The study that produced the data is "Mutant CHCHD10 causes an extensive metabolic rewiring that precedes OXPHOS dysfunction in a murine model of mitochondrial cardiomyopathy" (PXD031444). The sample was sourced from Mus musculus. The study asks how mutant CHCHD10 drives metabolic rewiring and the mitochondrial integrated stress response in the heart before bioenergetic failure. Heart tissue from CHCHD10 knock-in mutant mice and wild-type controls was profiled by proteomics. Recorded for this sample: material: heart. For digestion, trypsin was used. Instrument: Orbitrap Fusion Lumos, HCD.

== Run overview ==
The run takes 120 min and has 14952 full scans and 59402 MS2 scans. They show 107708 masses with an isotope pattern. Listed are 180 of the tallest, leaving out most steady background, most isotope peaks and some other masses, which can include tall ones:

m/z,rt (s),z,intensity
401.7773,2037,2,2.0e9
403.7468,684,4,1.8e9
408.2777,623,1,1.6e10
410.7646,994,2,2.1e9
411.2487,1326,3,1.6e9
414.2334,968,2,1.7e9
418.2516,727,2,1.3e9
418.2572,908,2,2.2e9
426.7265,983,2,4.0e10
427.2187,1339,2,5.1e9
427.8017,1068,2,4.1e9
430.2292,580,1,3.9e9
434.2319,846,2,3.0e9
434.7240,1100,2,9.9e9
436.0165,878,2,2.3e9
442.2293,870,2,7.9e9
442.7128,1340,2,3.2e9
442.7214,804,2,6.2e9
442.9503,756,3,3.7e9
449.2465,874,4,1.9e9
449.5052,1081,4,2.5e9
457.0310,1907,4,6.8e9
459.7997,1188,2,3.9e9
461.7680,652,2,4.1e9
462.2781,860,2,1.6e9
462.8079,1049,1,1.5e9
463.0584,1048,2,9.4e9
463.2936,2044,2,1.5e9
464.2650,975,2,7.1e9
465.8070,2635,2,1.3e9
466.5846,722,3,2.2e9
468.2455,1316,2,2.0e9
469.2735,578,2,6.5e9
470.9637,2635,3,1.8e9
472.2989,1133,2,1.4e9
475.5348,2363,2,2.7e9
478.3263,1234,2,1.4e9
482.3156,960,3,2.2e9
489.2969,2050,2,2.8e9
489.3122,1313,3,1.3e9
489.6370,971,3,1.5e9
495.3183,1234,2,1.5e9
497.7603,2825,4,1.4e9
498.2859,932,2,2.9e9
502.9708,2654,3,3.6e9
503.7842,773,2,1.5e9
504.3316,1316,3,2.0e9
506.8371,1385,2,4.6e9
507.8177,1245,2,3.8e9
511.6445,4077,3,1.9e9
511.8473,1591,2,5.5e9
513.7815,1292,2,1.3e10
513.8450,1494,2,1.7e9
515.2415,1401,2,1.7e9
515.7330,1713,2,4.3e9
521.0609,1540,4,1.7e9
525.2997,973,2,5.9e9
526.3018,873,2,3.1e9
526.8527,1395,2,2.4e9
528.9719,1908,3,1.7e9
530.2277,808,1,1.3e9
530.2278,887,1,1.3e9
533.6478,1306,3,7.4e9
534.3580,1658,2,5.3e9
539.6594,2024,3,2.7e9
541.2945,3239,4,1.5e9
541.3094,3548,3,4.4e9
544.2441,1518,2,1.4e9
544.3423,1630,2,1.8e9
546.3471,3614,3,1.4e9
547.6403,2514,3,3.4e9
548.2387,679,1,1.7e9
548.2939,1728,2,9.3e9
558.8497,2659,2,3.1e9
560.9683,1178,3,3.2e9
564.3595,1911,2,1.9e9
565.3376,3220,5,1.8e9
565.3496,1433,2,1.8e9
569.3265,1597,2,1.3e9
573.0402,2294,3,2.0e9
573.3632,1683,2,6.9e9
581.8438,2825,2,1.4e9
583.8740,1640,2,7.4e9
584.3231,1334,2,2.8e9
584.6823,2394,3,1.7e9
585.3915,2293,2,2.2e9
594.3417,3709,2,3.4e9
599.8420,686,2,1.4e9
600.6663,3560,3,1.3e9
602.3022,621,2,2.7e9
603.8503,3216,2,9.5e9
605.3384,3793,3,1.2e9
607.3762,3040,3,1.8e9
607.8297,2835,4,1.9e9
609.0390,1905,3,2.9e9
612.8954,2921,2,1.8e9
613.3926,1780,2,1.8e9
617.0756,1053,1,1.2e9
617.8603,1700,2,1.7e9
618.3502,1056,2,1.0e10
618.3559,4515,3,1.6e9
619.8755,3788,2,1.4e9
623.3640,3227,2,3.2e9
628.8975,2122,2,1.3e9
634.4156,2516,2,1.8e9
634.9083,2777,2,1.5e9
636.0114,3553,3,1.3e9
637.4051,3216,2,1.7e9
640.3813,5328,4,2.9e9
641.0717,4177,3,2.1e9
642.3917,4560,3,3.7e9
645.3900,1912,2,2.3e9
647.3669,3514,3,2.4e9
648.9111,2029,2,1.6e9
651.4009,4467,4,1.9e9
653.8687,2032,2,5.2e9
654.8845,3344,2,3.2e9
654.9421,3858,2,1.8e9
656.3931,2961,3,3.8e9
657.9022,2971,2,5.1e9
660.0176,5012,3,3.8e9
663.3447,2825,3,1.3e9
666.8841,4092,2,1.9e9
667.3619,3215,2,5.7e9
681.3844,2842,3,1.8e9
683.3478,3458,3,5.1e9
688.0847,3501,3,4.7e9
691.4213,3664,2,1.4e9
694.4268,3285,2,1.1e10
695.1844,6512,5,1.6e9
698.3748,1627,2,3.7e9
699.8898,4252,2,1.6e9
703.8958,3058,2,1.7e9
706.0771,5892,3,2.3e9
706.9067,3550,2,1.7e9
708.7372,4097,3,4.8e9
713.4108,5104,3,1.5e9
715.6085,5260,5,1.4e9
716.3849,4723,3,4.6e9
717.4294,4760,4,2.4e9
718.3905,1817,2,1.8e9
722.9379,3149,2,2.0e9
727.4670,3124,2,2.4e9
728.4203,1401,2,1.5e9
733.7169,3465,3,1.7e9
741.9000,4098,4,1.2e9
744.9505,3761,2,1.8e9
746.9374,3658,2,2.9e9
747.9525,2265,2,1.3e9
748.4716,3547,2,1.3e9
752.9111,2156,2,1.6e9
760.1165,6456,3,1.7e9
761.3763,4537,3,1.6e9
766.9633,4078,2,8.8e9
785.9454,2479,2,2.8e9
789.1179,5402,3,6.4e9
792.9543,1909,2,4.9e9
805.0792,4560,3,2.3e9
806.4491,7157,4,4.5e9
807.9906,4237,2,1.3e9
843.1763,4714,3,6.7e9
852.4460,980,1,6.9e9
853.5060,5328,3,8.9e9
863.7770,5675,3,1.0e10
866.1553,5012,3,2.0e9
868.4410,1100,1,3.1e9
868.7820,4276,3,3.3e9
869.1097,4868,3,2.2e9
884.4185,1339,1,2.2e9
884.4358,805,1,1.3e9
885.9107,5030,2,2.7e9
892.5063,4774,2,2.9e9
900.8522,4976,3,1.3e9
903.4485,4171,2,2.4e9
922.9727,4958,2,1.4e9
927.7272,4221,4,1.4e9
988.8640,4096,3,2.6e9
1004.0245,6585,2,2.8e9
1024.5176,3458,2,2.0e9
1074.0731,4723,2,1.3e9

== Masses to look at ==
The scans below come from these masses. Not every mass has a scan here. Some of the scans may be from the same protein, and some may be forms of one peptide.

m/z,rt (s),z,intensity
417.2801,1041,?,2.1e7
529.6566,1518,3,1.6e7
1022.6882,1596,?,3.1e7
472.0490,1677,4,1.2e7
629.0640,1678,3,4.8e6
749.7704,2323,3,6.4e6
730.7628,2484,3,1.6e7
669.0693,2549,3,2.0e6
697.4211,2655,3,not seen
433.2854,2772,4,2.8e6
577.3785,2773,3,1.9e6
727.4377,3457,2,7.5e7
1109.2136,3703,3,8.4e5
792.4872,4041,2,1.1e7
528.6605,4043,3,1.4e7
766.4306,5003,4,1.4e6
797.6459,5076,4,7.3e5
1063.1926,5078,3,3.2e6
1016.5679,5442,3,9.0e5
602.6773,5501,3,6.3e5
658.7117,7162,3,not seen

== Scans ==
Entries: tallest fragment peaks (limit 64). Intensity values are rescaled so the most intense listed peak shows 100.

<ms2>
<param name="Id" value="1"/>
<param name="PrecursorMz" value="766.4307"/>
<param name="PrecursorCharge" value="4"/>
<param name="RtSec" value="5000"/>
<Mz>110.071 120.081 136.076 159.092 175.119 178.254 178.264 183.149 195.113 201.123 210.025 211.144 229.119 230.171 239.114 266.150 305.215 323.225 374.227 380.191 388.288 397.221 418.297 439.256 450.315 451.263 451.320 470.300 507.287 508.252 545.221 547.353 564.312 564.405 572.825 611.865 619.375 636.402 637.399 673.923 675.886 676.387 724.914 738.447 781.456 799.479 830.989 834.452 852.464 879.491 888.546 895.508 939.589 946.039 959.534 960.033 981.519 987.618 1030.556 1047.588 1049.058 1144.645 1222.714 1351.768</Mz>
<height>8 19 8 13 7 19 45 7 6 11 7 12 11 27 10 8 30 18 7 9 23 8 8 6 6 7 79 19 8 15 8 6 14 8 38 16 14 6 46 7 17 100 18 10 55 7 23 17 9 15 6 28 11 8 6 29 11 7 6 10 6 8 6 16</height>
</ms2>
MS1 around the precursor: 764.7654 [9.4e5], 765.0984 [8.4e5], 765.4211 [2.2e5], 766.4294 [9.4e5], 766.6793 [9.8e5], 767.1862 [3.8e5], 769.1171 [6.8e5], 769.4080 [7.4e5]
Annotated peaks: y1 (451.320), y2 (637.399), y6 (1047.588), y7 (1144.645), y7^2+ (572.825), b1 (507.287), b2 (939.589), b2^2+ (470.300), b4 (1222.714), b4^2+ (611.865), b5 (1351.768), b5^2+ (676.387), b6^2+ (724.914), b7^2+ (781.456), b8^2+ (830.989), b9^2+ (895.508), b10^2+ (960.033), y6-NH3 (1030.556), y7-NH3^2+ (564.312), int. PL-CO (183.149), int. PP (195.113), int. VE-CO (201.123), int. PL (211.144), int. VE (229.119), int. PPA (266.150), int. PPAN (380.191), int. EPLV (439.256), int. PPANQ (508.252), immonium W (159.092), tag ion (305.215)
Best match: [TMTpro]-W[Oxidation]K[TMTpro]PWEPLVEEPPANQWK[TMTpro] (90%)

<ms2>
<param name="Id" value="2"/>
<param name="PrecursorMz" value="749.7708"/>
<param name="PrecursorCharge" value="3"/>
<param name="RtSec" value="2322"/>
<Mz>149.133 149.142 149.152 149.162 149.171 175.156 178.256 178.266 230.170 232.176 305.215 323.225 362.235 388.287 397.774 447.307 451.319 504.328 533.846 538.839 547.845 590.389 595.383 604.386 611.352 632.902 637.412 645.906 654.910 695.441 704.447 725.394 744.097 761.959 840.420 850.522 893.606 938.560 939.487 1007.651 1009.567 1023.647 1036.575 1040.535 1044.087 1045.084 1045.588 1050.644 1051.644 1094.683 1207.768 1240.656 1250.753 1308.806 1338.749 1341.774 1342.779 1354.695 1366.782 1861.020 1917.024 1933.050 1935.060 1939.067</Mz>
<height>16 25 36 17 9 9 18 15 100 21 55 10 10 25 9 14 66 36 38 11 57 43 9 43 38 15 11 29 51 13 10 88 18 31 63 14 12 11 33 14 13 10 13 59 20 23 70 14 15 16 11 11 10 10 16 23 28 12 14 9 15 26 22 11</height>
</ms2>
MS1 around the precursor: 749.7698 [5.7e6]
Annotated peaks: y1 (451.319), y2 (611.352), y3 (725.394), y4 (840.420), y5 (939.487), y6 (1040.535), y8 (1240.656), y9 (1354.695), b1 (362.235), b2^2+ (397.774), b3 (893.606), b3^2+ (447.307), b4 (1007.651), b4^2+ (504.328), b5 (1094.683), b5^2+ (547.845), b6 (1207.768), b6^2+ (604.386), b7 (1308.806), b7^2+ (654.910), b8^2+ (704.447), b9^2+ (761.959), b5-H2O^2+ (538.839), b6-H2O^2+ (595.383), b7-H2O^2+ (645.906), b8-H2O^2+ (695.441), prec-NH3^3+ (744.097), tag ion (305.215)
Best match: [TMTpro]-GK[TMTpro]VNSITVDNC[Carbamidomethyl]K[TMTpro] (99%)

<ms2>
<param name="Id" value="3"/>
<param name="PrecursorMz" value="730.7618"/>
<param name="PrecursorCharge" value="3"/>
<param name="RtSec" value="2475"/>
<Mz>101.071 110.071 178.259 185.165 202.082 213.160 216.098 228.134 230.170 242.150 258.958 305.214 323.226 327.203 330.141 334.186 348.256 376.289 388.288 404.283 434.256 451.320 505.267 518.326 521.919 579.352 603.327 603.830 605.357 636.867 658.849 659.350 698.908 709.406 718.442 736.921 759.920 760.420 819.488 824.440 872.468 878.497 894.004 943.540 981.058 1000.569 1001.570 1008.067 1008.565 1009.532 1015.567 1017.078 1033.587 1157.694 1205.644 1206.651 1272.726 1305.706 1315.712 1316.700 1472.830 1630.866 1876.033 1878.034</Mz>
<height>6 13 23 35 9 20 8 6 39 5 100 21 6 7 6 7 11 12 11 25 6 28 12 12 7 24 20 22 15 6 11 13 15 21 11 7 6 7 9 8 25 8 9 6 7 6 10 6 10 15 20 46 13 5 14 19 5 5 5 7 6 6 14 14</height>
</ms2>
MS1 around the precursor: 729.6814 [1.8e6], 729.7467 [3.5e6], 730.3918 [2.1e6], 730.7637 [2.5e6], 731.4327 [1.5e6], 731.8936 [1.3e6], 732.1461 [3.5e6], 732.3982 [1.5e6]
Annotated peaks: y1 (451.320), y4 (1157.694), y4^2+ (579.352), y5 (1272.726), y5^2+ (636.867), y7 (1472.830), y7^2+ (736.921), y10^2+ (894.004), b1 (404.283), b2 (518.326), b3 (605.357), b4 (718.442), b5 (819.488), b7 (1033.587), b7-H2O (1015.567), a1 (376.289), tag ion (305.214)
Best match: [TMTpro]-VNSITVDNC[Carbamidomethyl]K[TMTpro]K[TMTpro] (99%)

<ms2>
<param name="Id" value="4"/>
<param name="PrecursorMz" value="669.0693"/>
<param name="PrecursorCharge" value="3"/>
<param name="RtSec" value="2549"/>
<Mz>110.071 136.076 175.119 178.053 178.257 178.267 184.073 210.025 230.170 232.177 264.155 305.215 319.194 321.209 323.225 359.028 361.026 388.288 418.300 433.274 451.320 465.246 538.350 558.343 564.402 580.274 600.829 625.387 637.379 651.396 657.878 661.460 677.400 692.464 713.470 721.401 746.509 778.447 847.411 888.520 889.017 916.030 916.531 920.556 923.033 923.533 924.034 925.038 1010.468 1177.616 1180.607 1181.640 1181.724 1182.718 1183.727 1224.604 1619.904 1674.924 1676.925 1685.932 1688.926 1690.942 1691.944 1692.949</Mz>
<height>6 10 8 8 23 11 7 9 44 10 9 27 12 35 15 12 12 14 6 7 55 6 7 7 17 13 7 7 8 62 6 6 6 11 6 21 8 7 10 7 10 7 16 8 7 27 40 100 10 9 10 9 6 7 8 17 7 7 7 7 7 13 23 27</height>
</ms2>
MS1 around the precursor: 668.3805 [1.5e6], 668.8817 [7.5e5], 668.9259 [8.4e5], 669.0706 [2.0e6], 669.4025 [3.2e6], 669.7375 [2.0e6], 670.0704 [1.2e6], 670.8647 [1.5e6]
Annotated peaks: y1 (451.320), y2 (564.402), y3 (692.464), y7^2+ (713.470), b1 (465.246), b2 (580.274), b5^2+ (600.829), b7^2+ (721.401), tag ion (305.215)
Best match: [TMTpro]-C[Carbamidomethyl]DK[TMTpro]STLQIK[TMTpro] (90%)

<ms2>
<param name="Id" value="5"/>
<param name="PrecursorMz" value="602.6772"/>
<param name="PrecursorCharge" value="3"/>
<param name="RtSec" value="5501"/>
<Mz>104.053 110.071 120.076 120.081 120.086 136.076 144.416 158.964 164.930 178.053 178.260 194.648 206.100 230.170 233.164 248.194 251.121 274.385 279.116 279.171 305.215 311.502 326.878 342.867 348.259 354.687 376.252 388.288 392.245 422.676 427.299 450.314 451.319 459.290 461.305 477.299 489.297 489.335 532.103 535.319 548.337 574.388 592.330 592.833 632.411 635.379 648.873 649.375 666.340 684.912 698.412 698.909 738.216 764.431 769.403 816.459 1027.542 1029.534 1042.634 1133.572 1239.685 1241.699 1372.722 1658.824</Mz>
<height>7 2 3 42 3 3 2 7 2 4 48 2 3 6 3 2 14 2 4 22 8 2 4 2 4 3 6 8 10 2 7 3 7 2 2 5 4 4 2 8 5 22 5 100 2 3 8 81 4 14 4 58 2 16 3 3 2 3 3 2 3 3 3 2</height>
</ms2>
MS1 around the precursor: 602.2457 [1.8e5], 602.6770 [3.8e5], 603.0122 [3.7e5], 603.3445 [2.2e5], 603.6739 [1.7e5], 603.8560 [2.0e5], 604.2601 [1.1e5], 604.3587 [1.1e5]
Annotated peaks: y2 (279.171), b1 (376.252), b2 (477.299), b4^2+ (535.319), b5^2+ (592.833), b6^2+ (649.375), b7^2+ (698.909), b8^2+ (764.431), b2-H2O (459.290), a1 (348.259), int. MF-CO (251.121), int. MF (279.116), int. K[TMTpro]D (548.337), immonium M (104.053), immonium F (120.081), tag ion (305.215)
Best match: [TMTpro]-ATC[Carbamidomethyl]K[TMTpro]DLVMFI (99%)

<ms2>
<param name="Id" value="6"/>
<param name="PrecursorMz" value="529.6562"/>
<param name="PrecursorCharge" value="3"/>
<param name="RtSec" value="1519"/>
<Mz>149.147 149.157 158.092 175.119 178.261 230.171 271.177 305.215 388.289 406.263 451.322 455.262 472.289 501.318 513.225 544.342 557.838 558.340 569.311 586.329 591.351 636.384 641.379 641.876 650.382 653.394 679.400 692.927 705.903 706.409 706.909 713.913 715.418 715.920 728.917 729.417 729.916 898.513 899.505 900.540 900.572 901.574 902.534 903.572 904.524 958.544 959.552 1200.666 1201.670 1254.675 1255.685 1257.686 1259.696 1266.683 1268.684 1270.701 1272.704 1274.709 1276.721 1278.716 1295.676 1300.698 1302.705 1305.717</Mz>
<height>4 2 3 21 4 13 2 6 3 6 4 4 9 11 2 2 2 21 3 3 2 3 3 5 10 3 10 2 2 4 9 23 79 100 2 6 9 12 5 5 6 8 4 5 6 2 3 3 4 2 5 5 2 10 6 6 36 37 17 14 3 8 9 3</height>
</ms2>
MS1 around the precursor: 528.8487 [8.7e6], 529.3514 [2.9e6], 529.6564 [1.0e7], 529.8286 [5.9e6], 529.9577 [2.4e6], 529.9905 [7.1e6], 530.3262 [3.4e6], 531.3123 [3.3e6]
Annotated peaks: y1 (175.119), y4 (472.289), y5 (586.329), y7^2+ (591.351), b1 (406.263), b3^2+ (501.318), b4^2+ (558.340), b6^2+ (650.382), y1-NH3 (158.092), y2-NH3 (271.177), y4-NH3 (455.262), b6-H2O^2+ (641.379), tag ion (305.215), b6-H2O^2+ M+1 (641.876)
Best match: [TMTpro]-TYK[TMTpro]NPSLR (99%)

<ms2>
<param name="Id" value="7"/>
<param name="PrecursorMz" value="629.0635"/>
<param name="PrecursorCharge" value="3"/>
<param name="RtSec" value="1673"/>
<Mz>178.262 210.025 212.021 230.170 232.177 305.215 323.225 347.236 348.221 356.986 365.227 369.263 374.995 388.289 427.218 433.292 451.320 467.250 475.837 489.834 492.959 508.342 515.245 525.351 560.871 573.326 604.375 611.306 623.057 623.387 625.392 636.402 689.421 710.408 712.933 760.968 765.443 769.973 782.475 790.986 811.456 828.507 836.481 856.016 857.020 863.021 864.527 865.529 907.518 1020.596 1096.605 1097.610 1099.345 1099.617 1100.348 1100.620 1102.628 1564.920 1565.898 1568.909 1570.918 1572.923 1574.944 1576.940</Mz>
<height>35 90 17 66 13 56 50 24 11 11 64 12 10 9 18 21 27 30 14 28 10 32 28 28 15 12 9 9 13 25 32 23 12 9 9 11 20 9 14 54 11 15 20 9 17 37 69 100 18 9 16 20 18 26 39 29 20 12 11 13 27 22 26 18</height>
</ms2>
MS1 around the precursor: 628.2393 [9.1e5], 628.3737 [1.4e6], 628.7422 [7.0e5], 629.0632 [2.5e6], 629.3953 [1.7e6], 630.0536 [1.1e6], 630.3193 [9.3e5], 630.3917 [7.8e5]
Annotated peaks: y1 (451.320), y2 (508.342), y3 (636.402), y4 (765.443), y5 (836.481), b1^2+ (369.263), b4^2+ (525.351), b5^2+ (560.871), b6^2+ (625.392), b7^2+ (689.421), prec-H2O^3+ (623.057), prec-NH3^3+ (623.387), tag ion (305.215)
Best match: [TMTpro]-K[TMTpro]ALQAEQGK[TMTpro] (99%)

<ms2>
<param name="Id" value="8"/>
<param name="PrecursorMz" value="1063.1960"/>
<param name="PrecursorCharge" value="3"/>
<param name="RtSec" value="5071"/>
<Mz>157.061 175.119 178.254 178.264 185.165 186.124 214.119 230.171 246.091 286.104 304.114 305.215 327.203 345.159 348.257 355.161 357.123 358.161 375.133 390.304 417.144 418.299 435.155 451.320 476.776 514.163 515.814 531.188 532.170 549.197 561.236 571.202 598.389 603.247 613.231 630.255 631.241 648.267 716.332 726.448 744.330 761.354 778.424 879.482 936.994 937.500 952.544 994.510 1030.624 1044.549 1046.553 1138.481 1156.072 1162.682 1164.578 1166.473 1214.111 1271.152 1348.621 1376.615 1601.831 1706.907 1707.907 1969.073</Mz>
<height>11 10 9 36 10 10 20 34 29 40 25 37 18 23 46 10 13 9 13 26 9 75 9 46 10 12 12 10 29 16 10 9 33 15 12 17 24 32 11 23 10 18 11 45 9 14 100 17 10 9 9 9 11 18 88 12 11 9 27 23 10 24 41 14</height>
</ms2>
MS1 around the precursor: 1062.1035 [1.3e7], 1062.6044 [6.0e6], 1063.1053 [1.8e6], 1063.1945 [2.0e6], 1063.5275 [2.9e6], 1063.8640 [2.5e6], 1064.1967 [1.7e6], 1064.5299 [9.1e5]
Annotated peaks: y1 (451.320), y2 (598.389), y3 (726.448), y5 (952.544), y5^2+ (476.776), y7 (1162.682), y11^2+ (879.482), y12^2+ (936.994), y13^2+ (994.510), y16^2+ (1164.578), y17^2+ (1214.111), b3 (304.114), b4 (435.155), b5 (549.197), b6 (648.267), b7 (761.354), y16-NH3^2+ (1156.072), b2-H2O (157.061), b3-H2O (286.104), b4-H2O (417.144), b5-H2O (531.188), b5-NH3 (532.170), b6-H2O (630.255), b6-NH3 (631.241), b7-NH3 (744.330), int. NV-CO (186.124), int. NV (214.119), int. MN (246.091), int. NVL (327.203), int. MNV (345.159), int. PEQ (355.161), int. EMN-H2O (357.123), int. EMN (375.133), int. PQDDD (571.202), tag ion (305.215), y12^2+ M+1 (937.500)
Best match: SSEMNVLVPQDDDYREFPIPEQFK[TMTpro] (99%)

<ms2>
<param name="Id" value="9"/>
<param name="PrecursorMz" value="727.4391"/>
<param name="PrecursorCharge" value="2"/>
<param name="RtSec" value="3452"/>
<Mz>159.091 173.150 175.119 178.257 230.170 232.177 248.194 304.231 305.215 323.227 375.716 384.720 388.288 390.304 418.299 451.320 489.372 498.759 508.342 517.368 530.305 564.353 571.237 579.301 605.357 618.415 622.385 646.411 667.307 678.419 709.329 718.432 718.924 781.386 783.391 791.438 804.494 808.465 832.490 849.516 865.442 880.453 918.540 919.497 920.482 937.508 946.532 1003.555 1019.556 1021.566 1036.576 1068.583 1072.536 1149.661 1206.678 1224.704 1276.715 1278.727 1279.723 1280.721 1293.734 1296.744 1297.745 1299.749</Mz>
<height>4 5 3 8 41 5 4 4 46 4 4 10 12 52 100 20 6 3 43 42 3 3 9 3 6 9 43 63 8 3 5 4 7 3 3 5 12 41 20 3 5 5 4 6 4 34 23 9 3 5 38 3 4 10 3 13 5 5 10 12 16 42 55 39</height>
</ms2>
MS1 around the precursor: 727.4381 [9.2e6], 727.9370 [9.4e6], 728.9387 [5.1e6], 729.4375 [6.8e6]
Annotated peaks: y1 (451.320), y2 (508.342), y3 (622.385), y4 (808.465), y5 (937.508), y6 (1036.576), b1 (418.299), b2 (517.368), b3 (646.411), b4 (832.490), b5 (946.532), b6 (1003.555), y3-NH3 (605.357), y4-NH3 (791.438), y5-H2O (919.497), y5-NH3 (920.482), y6-NH3 (1019.556), a1 (390.304), a2 (489.372), a3 (618.415), a4 (804.494), a5 (918.540), prec-H2O^2+ (718.432), prec-NH3^2+ (718.924), immonium W (159.091), tag ion (305.215)
Best match: [TMTpro]-IVEWNGK[TMTpro] (99%)

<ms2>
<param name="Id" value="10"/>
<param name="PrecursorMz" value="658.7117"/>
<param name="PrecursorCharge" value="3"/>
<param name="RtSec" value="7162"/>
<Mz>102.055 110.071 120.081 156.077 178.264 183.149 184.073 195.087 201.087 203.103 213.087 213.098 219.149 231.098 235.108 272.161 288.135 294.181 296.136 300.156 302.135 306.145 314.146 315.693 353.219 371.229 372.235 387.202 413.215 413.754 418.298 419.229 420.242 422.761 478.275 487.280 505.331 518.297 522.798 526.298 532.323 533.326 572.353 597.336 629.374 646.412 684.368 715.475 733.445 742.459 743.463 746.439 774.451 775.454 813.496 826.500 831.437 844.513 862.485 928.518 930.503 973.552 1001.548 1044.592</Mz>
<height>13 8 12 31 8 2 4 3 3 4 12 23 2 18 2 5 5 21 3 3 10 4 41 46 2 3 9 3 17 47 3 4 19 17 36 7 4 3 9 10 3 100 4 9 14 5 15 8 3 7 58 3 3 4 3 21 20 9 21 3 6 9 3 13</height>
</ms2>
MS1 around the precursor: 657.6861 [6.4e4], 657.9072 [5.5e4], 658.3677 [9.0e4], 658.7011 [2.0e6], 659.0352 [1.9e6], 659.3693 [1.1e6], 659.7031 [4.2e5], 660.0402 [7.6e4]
Annotated peaks: y5 (572.353), y6 (629.374), y7 (742.459), y8 (813.496), y9 (928.518), b1 (418.298), b3 (646.412), b4 (733.445), b5 (862.485), immonium E (102.055)
Best match: [TMTpro]-LLDSELADALGGLLNR (85%)

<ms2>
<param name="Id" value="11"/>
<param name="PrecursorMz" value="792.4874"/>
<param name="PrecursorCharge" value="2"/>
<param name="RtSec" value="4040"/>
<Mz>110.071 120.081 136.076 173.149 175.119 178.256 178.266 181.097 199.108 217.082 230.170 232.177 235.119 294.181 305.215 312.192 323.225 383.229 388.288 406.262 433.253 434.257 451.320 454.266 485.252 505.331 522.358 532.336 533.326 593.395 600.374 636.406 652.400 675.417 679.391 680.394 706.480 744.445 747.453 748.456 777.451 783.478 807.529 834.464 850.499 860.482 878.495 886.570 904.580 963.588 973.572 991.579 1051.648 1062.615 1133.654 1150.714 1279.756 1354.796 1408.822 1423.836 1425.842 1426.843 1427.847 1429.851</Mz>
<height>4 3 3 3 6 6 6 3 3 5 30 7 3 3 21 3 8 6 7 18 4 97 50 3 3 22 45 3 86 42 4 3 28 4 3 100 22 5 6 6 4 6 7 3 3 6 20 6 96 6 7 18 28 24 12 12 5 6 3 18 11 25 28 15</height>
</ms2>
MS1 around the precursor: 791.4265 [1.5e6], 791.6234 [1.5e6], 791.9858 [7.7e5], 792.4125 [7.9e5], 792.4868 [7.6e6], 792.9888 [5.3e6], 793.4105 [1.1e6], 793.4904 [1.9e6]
Annotated peaks: y1 (451.320), y2 (522.358), y3 (593.395), y4 (706.480), y5 (807.529), y6 (904.580), y7 (1051.648), y8 (1150.714), b1 (434.257), b2 (533.326), b3 (680.394), b4 (777.451), b5 (878.495), b6 (991.579), b7 (1062.615), b8 (1133.654), y6-H2O (886.570), b5-H2O (860.482), b6-H2O (973.572), a1 (406.262), a2 (505.331), a3 (652.400), a5 (850.499), a6 (963.588), prec-H2O^2+ (783.478), int. PT-H2O (181.097), int. PT (199.108), int. PTL-H2O (294.181), int. PTL (312.192), int. PTLA (383.229), int. PTLAA (454.266), immonium F (120.081), tag ion (305.215)
Best match: [TMTpro]-EVFPTLAAK[TMTpro] (99%)

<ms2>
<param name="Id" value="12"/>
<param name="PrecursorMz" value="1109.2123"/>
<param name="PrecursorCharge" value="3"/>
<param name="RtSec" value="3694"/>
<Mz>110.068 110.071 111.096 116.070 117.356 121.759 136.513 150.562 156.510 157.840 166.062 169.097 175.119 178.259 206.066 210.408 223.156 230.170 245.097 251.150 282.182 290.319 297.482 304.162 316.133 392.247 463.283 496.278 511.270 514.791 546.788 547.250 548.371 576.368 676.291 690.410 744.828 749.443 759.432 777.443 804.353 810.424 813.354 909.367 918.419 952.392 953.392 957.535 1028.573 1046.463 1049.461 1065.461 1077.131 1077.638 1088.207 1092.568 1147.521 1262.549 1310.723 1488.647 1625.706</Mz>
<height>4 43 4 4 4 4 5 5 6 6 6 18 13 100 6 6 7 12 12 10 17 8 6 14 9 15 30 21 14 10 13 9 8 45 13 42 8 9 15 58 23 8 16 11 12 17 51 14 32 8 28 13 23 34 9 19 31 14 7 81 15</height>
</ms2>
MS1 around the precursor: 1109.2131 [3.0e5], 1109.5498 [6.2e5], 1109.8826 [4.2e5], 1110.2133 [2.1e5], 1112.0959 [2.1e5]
Annotated peaks: y1 (175.119), y2 (304.162), y4 (547.250), y5 (676.291), y7 (918.419), y9 (1147.521), y10 (1262.549), y12 (1488.647), y12^2+ (744.828), y13 (1625.706), y13^2+ (813.354), b1 (392.247), b2 (463.283), b3 (576.368), b4 (690.410), b5 (777.443), b8 (1092.568), y13-H2O^2+ (804.353), b5-H2O (759.432), b7-CH4SO (957.535), b8-CH4SO (1028.573), a3 (548.371), a5 (749.443), int. AP (169.097), int. IH-CO (223.156), int. PM[Oxidation] (245.097), int. IH (251.150), int. PAL (282.182), int. PM[Oxidation]A (316.133), int. PALVD (496.278), immonium H (110.071)
Best match: [TMTpro]-SAINSPM[Oxidation]APALVDIHPEDTQLEENEER (99%)

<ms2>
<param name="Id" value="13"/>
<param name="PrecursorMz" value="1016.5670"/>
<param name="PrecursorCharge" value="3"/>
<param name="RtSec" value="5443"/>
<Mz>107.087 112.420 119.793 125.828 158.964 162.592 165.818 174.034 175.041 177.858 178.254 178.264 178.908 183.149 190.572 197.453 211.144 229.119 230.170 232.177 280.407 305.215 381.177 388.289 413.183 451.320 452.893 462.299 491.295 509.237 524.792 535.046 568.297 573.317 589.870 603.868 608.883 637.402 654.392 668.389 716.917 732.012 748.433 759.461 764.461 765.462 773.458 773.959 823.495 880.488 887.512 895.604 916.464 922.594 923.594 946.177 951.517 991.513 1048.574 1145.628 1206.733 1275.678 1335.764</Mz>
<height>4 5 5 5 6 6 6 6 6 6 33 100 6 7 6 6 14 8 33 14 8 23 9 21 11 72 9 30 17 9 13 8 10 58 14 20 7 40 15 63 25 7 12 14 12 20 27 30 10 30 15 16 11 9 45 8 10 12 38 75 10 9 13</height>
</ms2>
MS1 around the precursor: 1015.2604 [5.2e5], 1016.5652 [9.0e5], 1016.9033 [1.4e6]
Annotated peaks: y1 (451.320), y2 (637.402), y3 (765.462), y4 (880.488), y5 (951.517), y6 (1048.574), y6^2+ (524.792), y7 (1145.628), y7^2+ (573.317), b1 (491.295), b2 (923.594), b2^2+ (462.299), b4 (1206.733), b4^2+ (603.868), b5 (1335.764), b5^2+ (668.389), b6^2+ (716.917), b7^2+ (773.458), b9^2+ (887.512), y3-NH3 (748.433), b7-H2O^2+ (764.461), a2 (895.604), int. PL-CO (183.149), int. PL (211.144), int. VE (229.119), int. PPAN[Deamidated] (381.177), int. PWE (413.183), int. PPAN[Deamidated]Q (509.237), int. PLVEE (568.297), tag ion (305.215), b7^2+ M+1 (773.959)
Best match: [TMTpro]-WK[TMTpro]PWEPLVEEPPAN[Deamidated]QWK[TMTpro] (98%)

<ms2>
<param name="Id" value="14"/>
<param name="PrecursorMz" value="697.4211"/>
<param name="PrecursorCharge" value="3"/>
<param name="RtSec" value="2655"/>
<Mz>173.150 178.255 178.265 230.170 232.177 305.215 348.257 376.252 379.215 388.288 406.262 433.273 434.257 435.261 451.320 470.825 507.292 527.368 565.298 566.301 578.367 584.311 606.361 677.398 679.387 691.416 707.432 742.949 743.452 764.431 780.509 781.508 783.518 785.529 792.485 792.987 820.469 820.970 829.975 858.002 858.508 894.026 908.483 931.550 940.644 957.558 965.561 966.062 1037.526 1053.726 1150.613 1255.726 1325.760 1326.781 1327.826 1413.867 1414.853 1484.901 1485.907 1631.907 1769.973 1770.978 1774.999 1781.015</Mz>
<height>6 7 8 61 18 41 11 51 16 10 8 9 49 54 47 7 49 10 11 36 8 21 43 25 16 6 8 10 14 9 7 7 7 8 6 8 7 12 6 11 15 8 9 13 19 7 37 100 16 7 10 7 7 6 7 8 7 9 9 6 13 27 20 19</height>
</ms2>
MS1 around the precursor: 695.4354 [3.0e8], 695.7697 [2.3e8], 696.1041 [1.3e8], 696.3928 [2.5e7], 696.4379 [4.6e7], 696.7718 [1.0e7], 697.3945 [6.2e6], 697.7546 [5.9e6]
Annotated peaks: y1 (451.320), y3 (940.644), y3^2+ (470.825), y4 (1053.726), y4^2+ (527.368), y8 (1413.867), y8^2+ (707.432), y9 (1484.901), y9^2+ (742.949), y10^2+ (792.485), y11^2+ (858.002), b1 (376.252), b2 (507.292), b3 (606.361), b4 (677.398), b5 (764.431), b7 (908.483), b8 (1037.526), b9 (1150.613), b11^2+ (820.469), a1 (348.257), a3 (578.367), prec-H2O^3+ (691.416), tag ion (305.215), y9^2+ M+1 (743.452), y10^2+ M+1 (792.987), b11^2+ M+1 (820.970), y11^2+ M+1 (858.508), y9 M+1 (1485.907)
Best match: [TMTpro]-AMVASGSELGK[TMTpro]K[TMTpro] (99%)

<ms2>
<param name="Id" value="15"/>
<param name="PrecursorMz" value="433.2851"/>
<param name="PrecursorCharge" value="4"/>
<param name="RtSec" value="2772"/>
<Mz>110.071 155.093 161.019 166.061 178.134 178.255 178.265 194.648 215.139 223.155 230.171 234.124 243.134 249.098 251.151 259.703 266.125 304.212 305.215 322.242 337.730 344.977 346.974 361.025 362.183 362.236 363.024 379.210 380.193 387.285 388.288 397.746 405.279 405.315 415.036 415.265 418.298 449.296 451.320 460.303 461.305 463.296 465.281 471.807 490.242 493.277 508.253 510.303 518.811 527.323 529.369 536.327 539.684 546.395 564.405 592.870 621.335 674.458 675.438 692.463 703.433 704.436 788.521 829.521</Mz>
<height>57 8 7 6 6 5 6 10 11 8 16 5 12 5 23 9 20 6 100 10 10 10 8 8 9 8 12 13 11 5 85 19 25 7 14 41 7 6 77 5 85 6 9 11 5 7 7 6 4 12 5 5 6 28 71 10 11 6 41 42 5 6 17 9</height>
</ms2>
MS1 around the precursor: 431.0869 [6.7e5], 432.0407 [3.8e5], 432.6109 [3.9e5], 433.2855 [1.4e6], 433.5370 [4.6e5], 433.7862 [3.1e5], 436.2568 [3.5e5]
Annotated peaks: y1 (451.320), y2 (564.405), y3 (692.463), y4 (829.521), y4^2+ (415.265), y5^2+ (471.807), y6^2+ (536.327), y7^2+ (592.870), y8^3+ (539.684), b2 (546.395), b4 (788.521), y3-H2O (674.458), y3-NH3 (675.438), y5-NH3^2+ (463.296), y6-H2O^2+ (527.323), b2-NH3 (529.369), int. ELH-H2O (362.183), int. LHQ (379.210), int. ELH (380.193), int. LELH (493.277), int. ELHQ (508.253), immonium H (110.071), tag ion (305.215)
Best match: IK[TMTpro]LELHQLK[TMTpro] (99%)

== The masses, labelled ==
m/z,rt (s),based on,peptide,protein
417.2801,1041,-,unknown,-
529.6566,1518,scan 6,[TMTpro]-TYK[TMTpro]NPSLR,Cap2
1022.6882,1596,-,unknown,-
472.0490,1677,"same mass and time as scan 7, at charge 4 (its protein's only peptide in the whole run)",[TMTpro]-K[TMTpro]ALQAEQGK[TMTpro],Dnali1 (rests on one peptide)
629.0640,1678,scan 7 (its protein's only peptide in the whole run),[TMTpro]-K[TMTpro]ALQAEQGK[TMTpro],Dnali1 (rests on one peptide)
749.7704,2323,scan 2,[TMTpro]-GK[TMTpro]VNSITVDNC[Carbamidomethyl]K[TMTpro],Cap2
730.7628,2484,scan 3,[TMTpro]-VNSITVDNC[Carbamidomethyl]K[TMTpro]K[TMTpro],Cap2
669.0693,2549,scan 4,[TMTpro]-C[Carbamidomethyl]DK[TMTpro]STLQIK[TMTpro],Cap2
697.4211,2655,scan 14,[TMTpro]-AMVASGSELGK[TMTpro]K[TMTpro],Ak2
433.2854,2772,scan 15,IK[TMTpro]LELHQLK[TMTpro],Mcur1
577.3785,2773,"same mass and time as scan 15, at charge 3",IK[TMTpro]LELHQLK[TMTpro],Mcur1
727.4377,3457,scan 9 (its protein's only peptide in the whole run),[TMTpro]-IVEWNGK[TMTpro],Scarb2 (rests on one peptide)
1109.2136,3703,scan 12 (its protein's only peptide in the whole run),[TMTpro]-SAINSPM[Oxidation]APALVDIHPEDTQLEENEER,Parvb (rests on one peptide)
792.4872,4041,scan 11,[TMTpro]-EVFPTLAAK[TMTpro],Pdcd6ip
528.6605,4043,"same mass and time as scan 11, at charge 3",[TMTpro]-EVFPTLAAK[TMTpro],Pdcd6ip
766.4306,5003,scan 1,[TMTpro]-W[Oxidation]K[TMTpro]PWEPLVEEPPANQWK[TMTpro],Ndufa5
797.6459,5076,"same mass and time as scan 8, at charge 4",SSEMNVLVPQDDDYREFPIPEQFK[TMTpro],Cap2
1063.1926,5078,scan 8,SSEMNVLVPQDDDYREFPIPEQFK[TMTpro],Cap2
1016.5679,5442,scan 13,[TMTpro]-WK[TMTpro]PWEPLVEEPPAN[Deamidated]QWK[TMTpro],Ndufa5
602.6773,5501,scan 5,[TMTpro]-ATC[Carbamidomethyl]K[TMTpro]DLVMFI,Ak2
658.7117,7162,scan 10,[TMTpro]-LLDSELADALGGLLNR,Mars2

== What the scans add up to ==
- Scans 2, 3, 4, 6 and 8: 5 peptides of Adenylyl cyclase-associated protein 2 (Cap2, Q9CYT6). These scans cover residues 286-293, 358-379 and 436-459 of its 476 residues.
- Scans 5 and 14: 2 peptides of Adenylate kinase 2, mitochondrial (Ak2, Q9WTP6). These scans cover residues 52-63 and 230-239 of its 239 residues.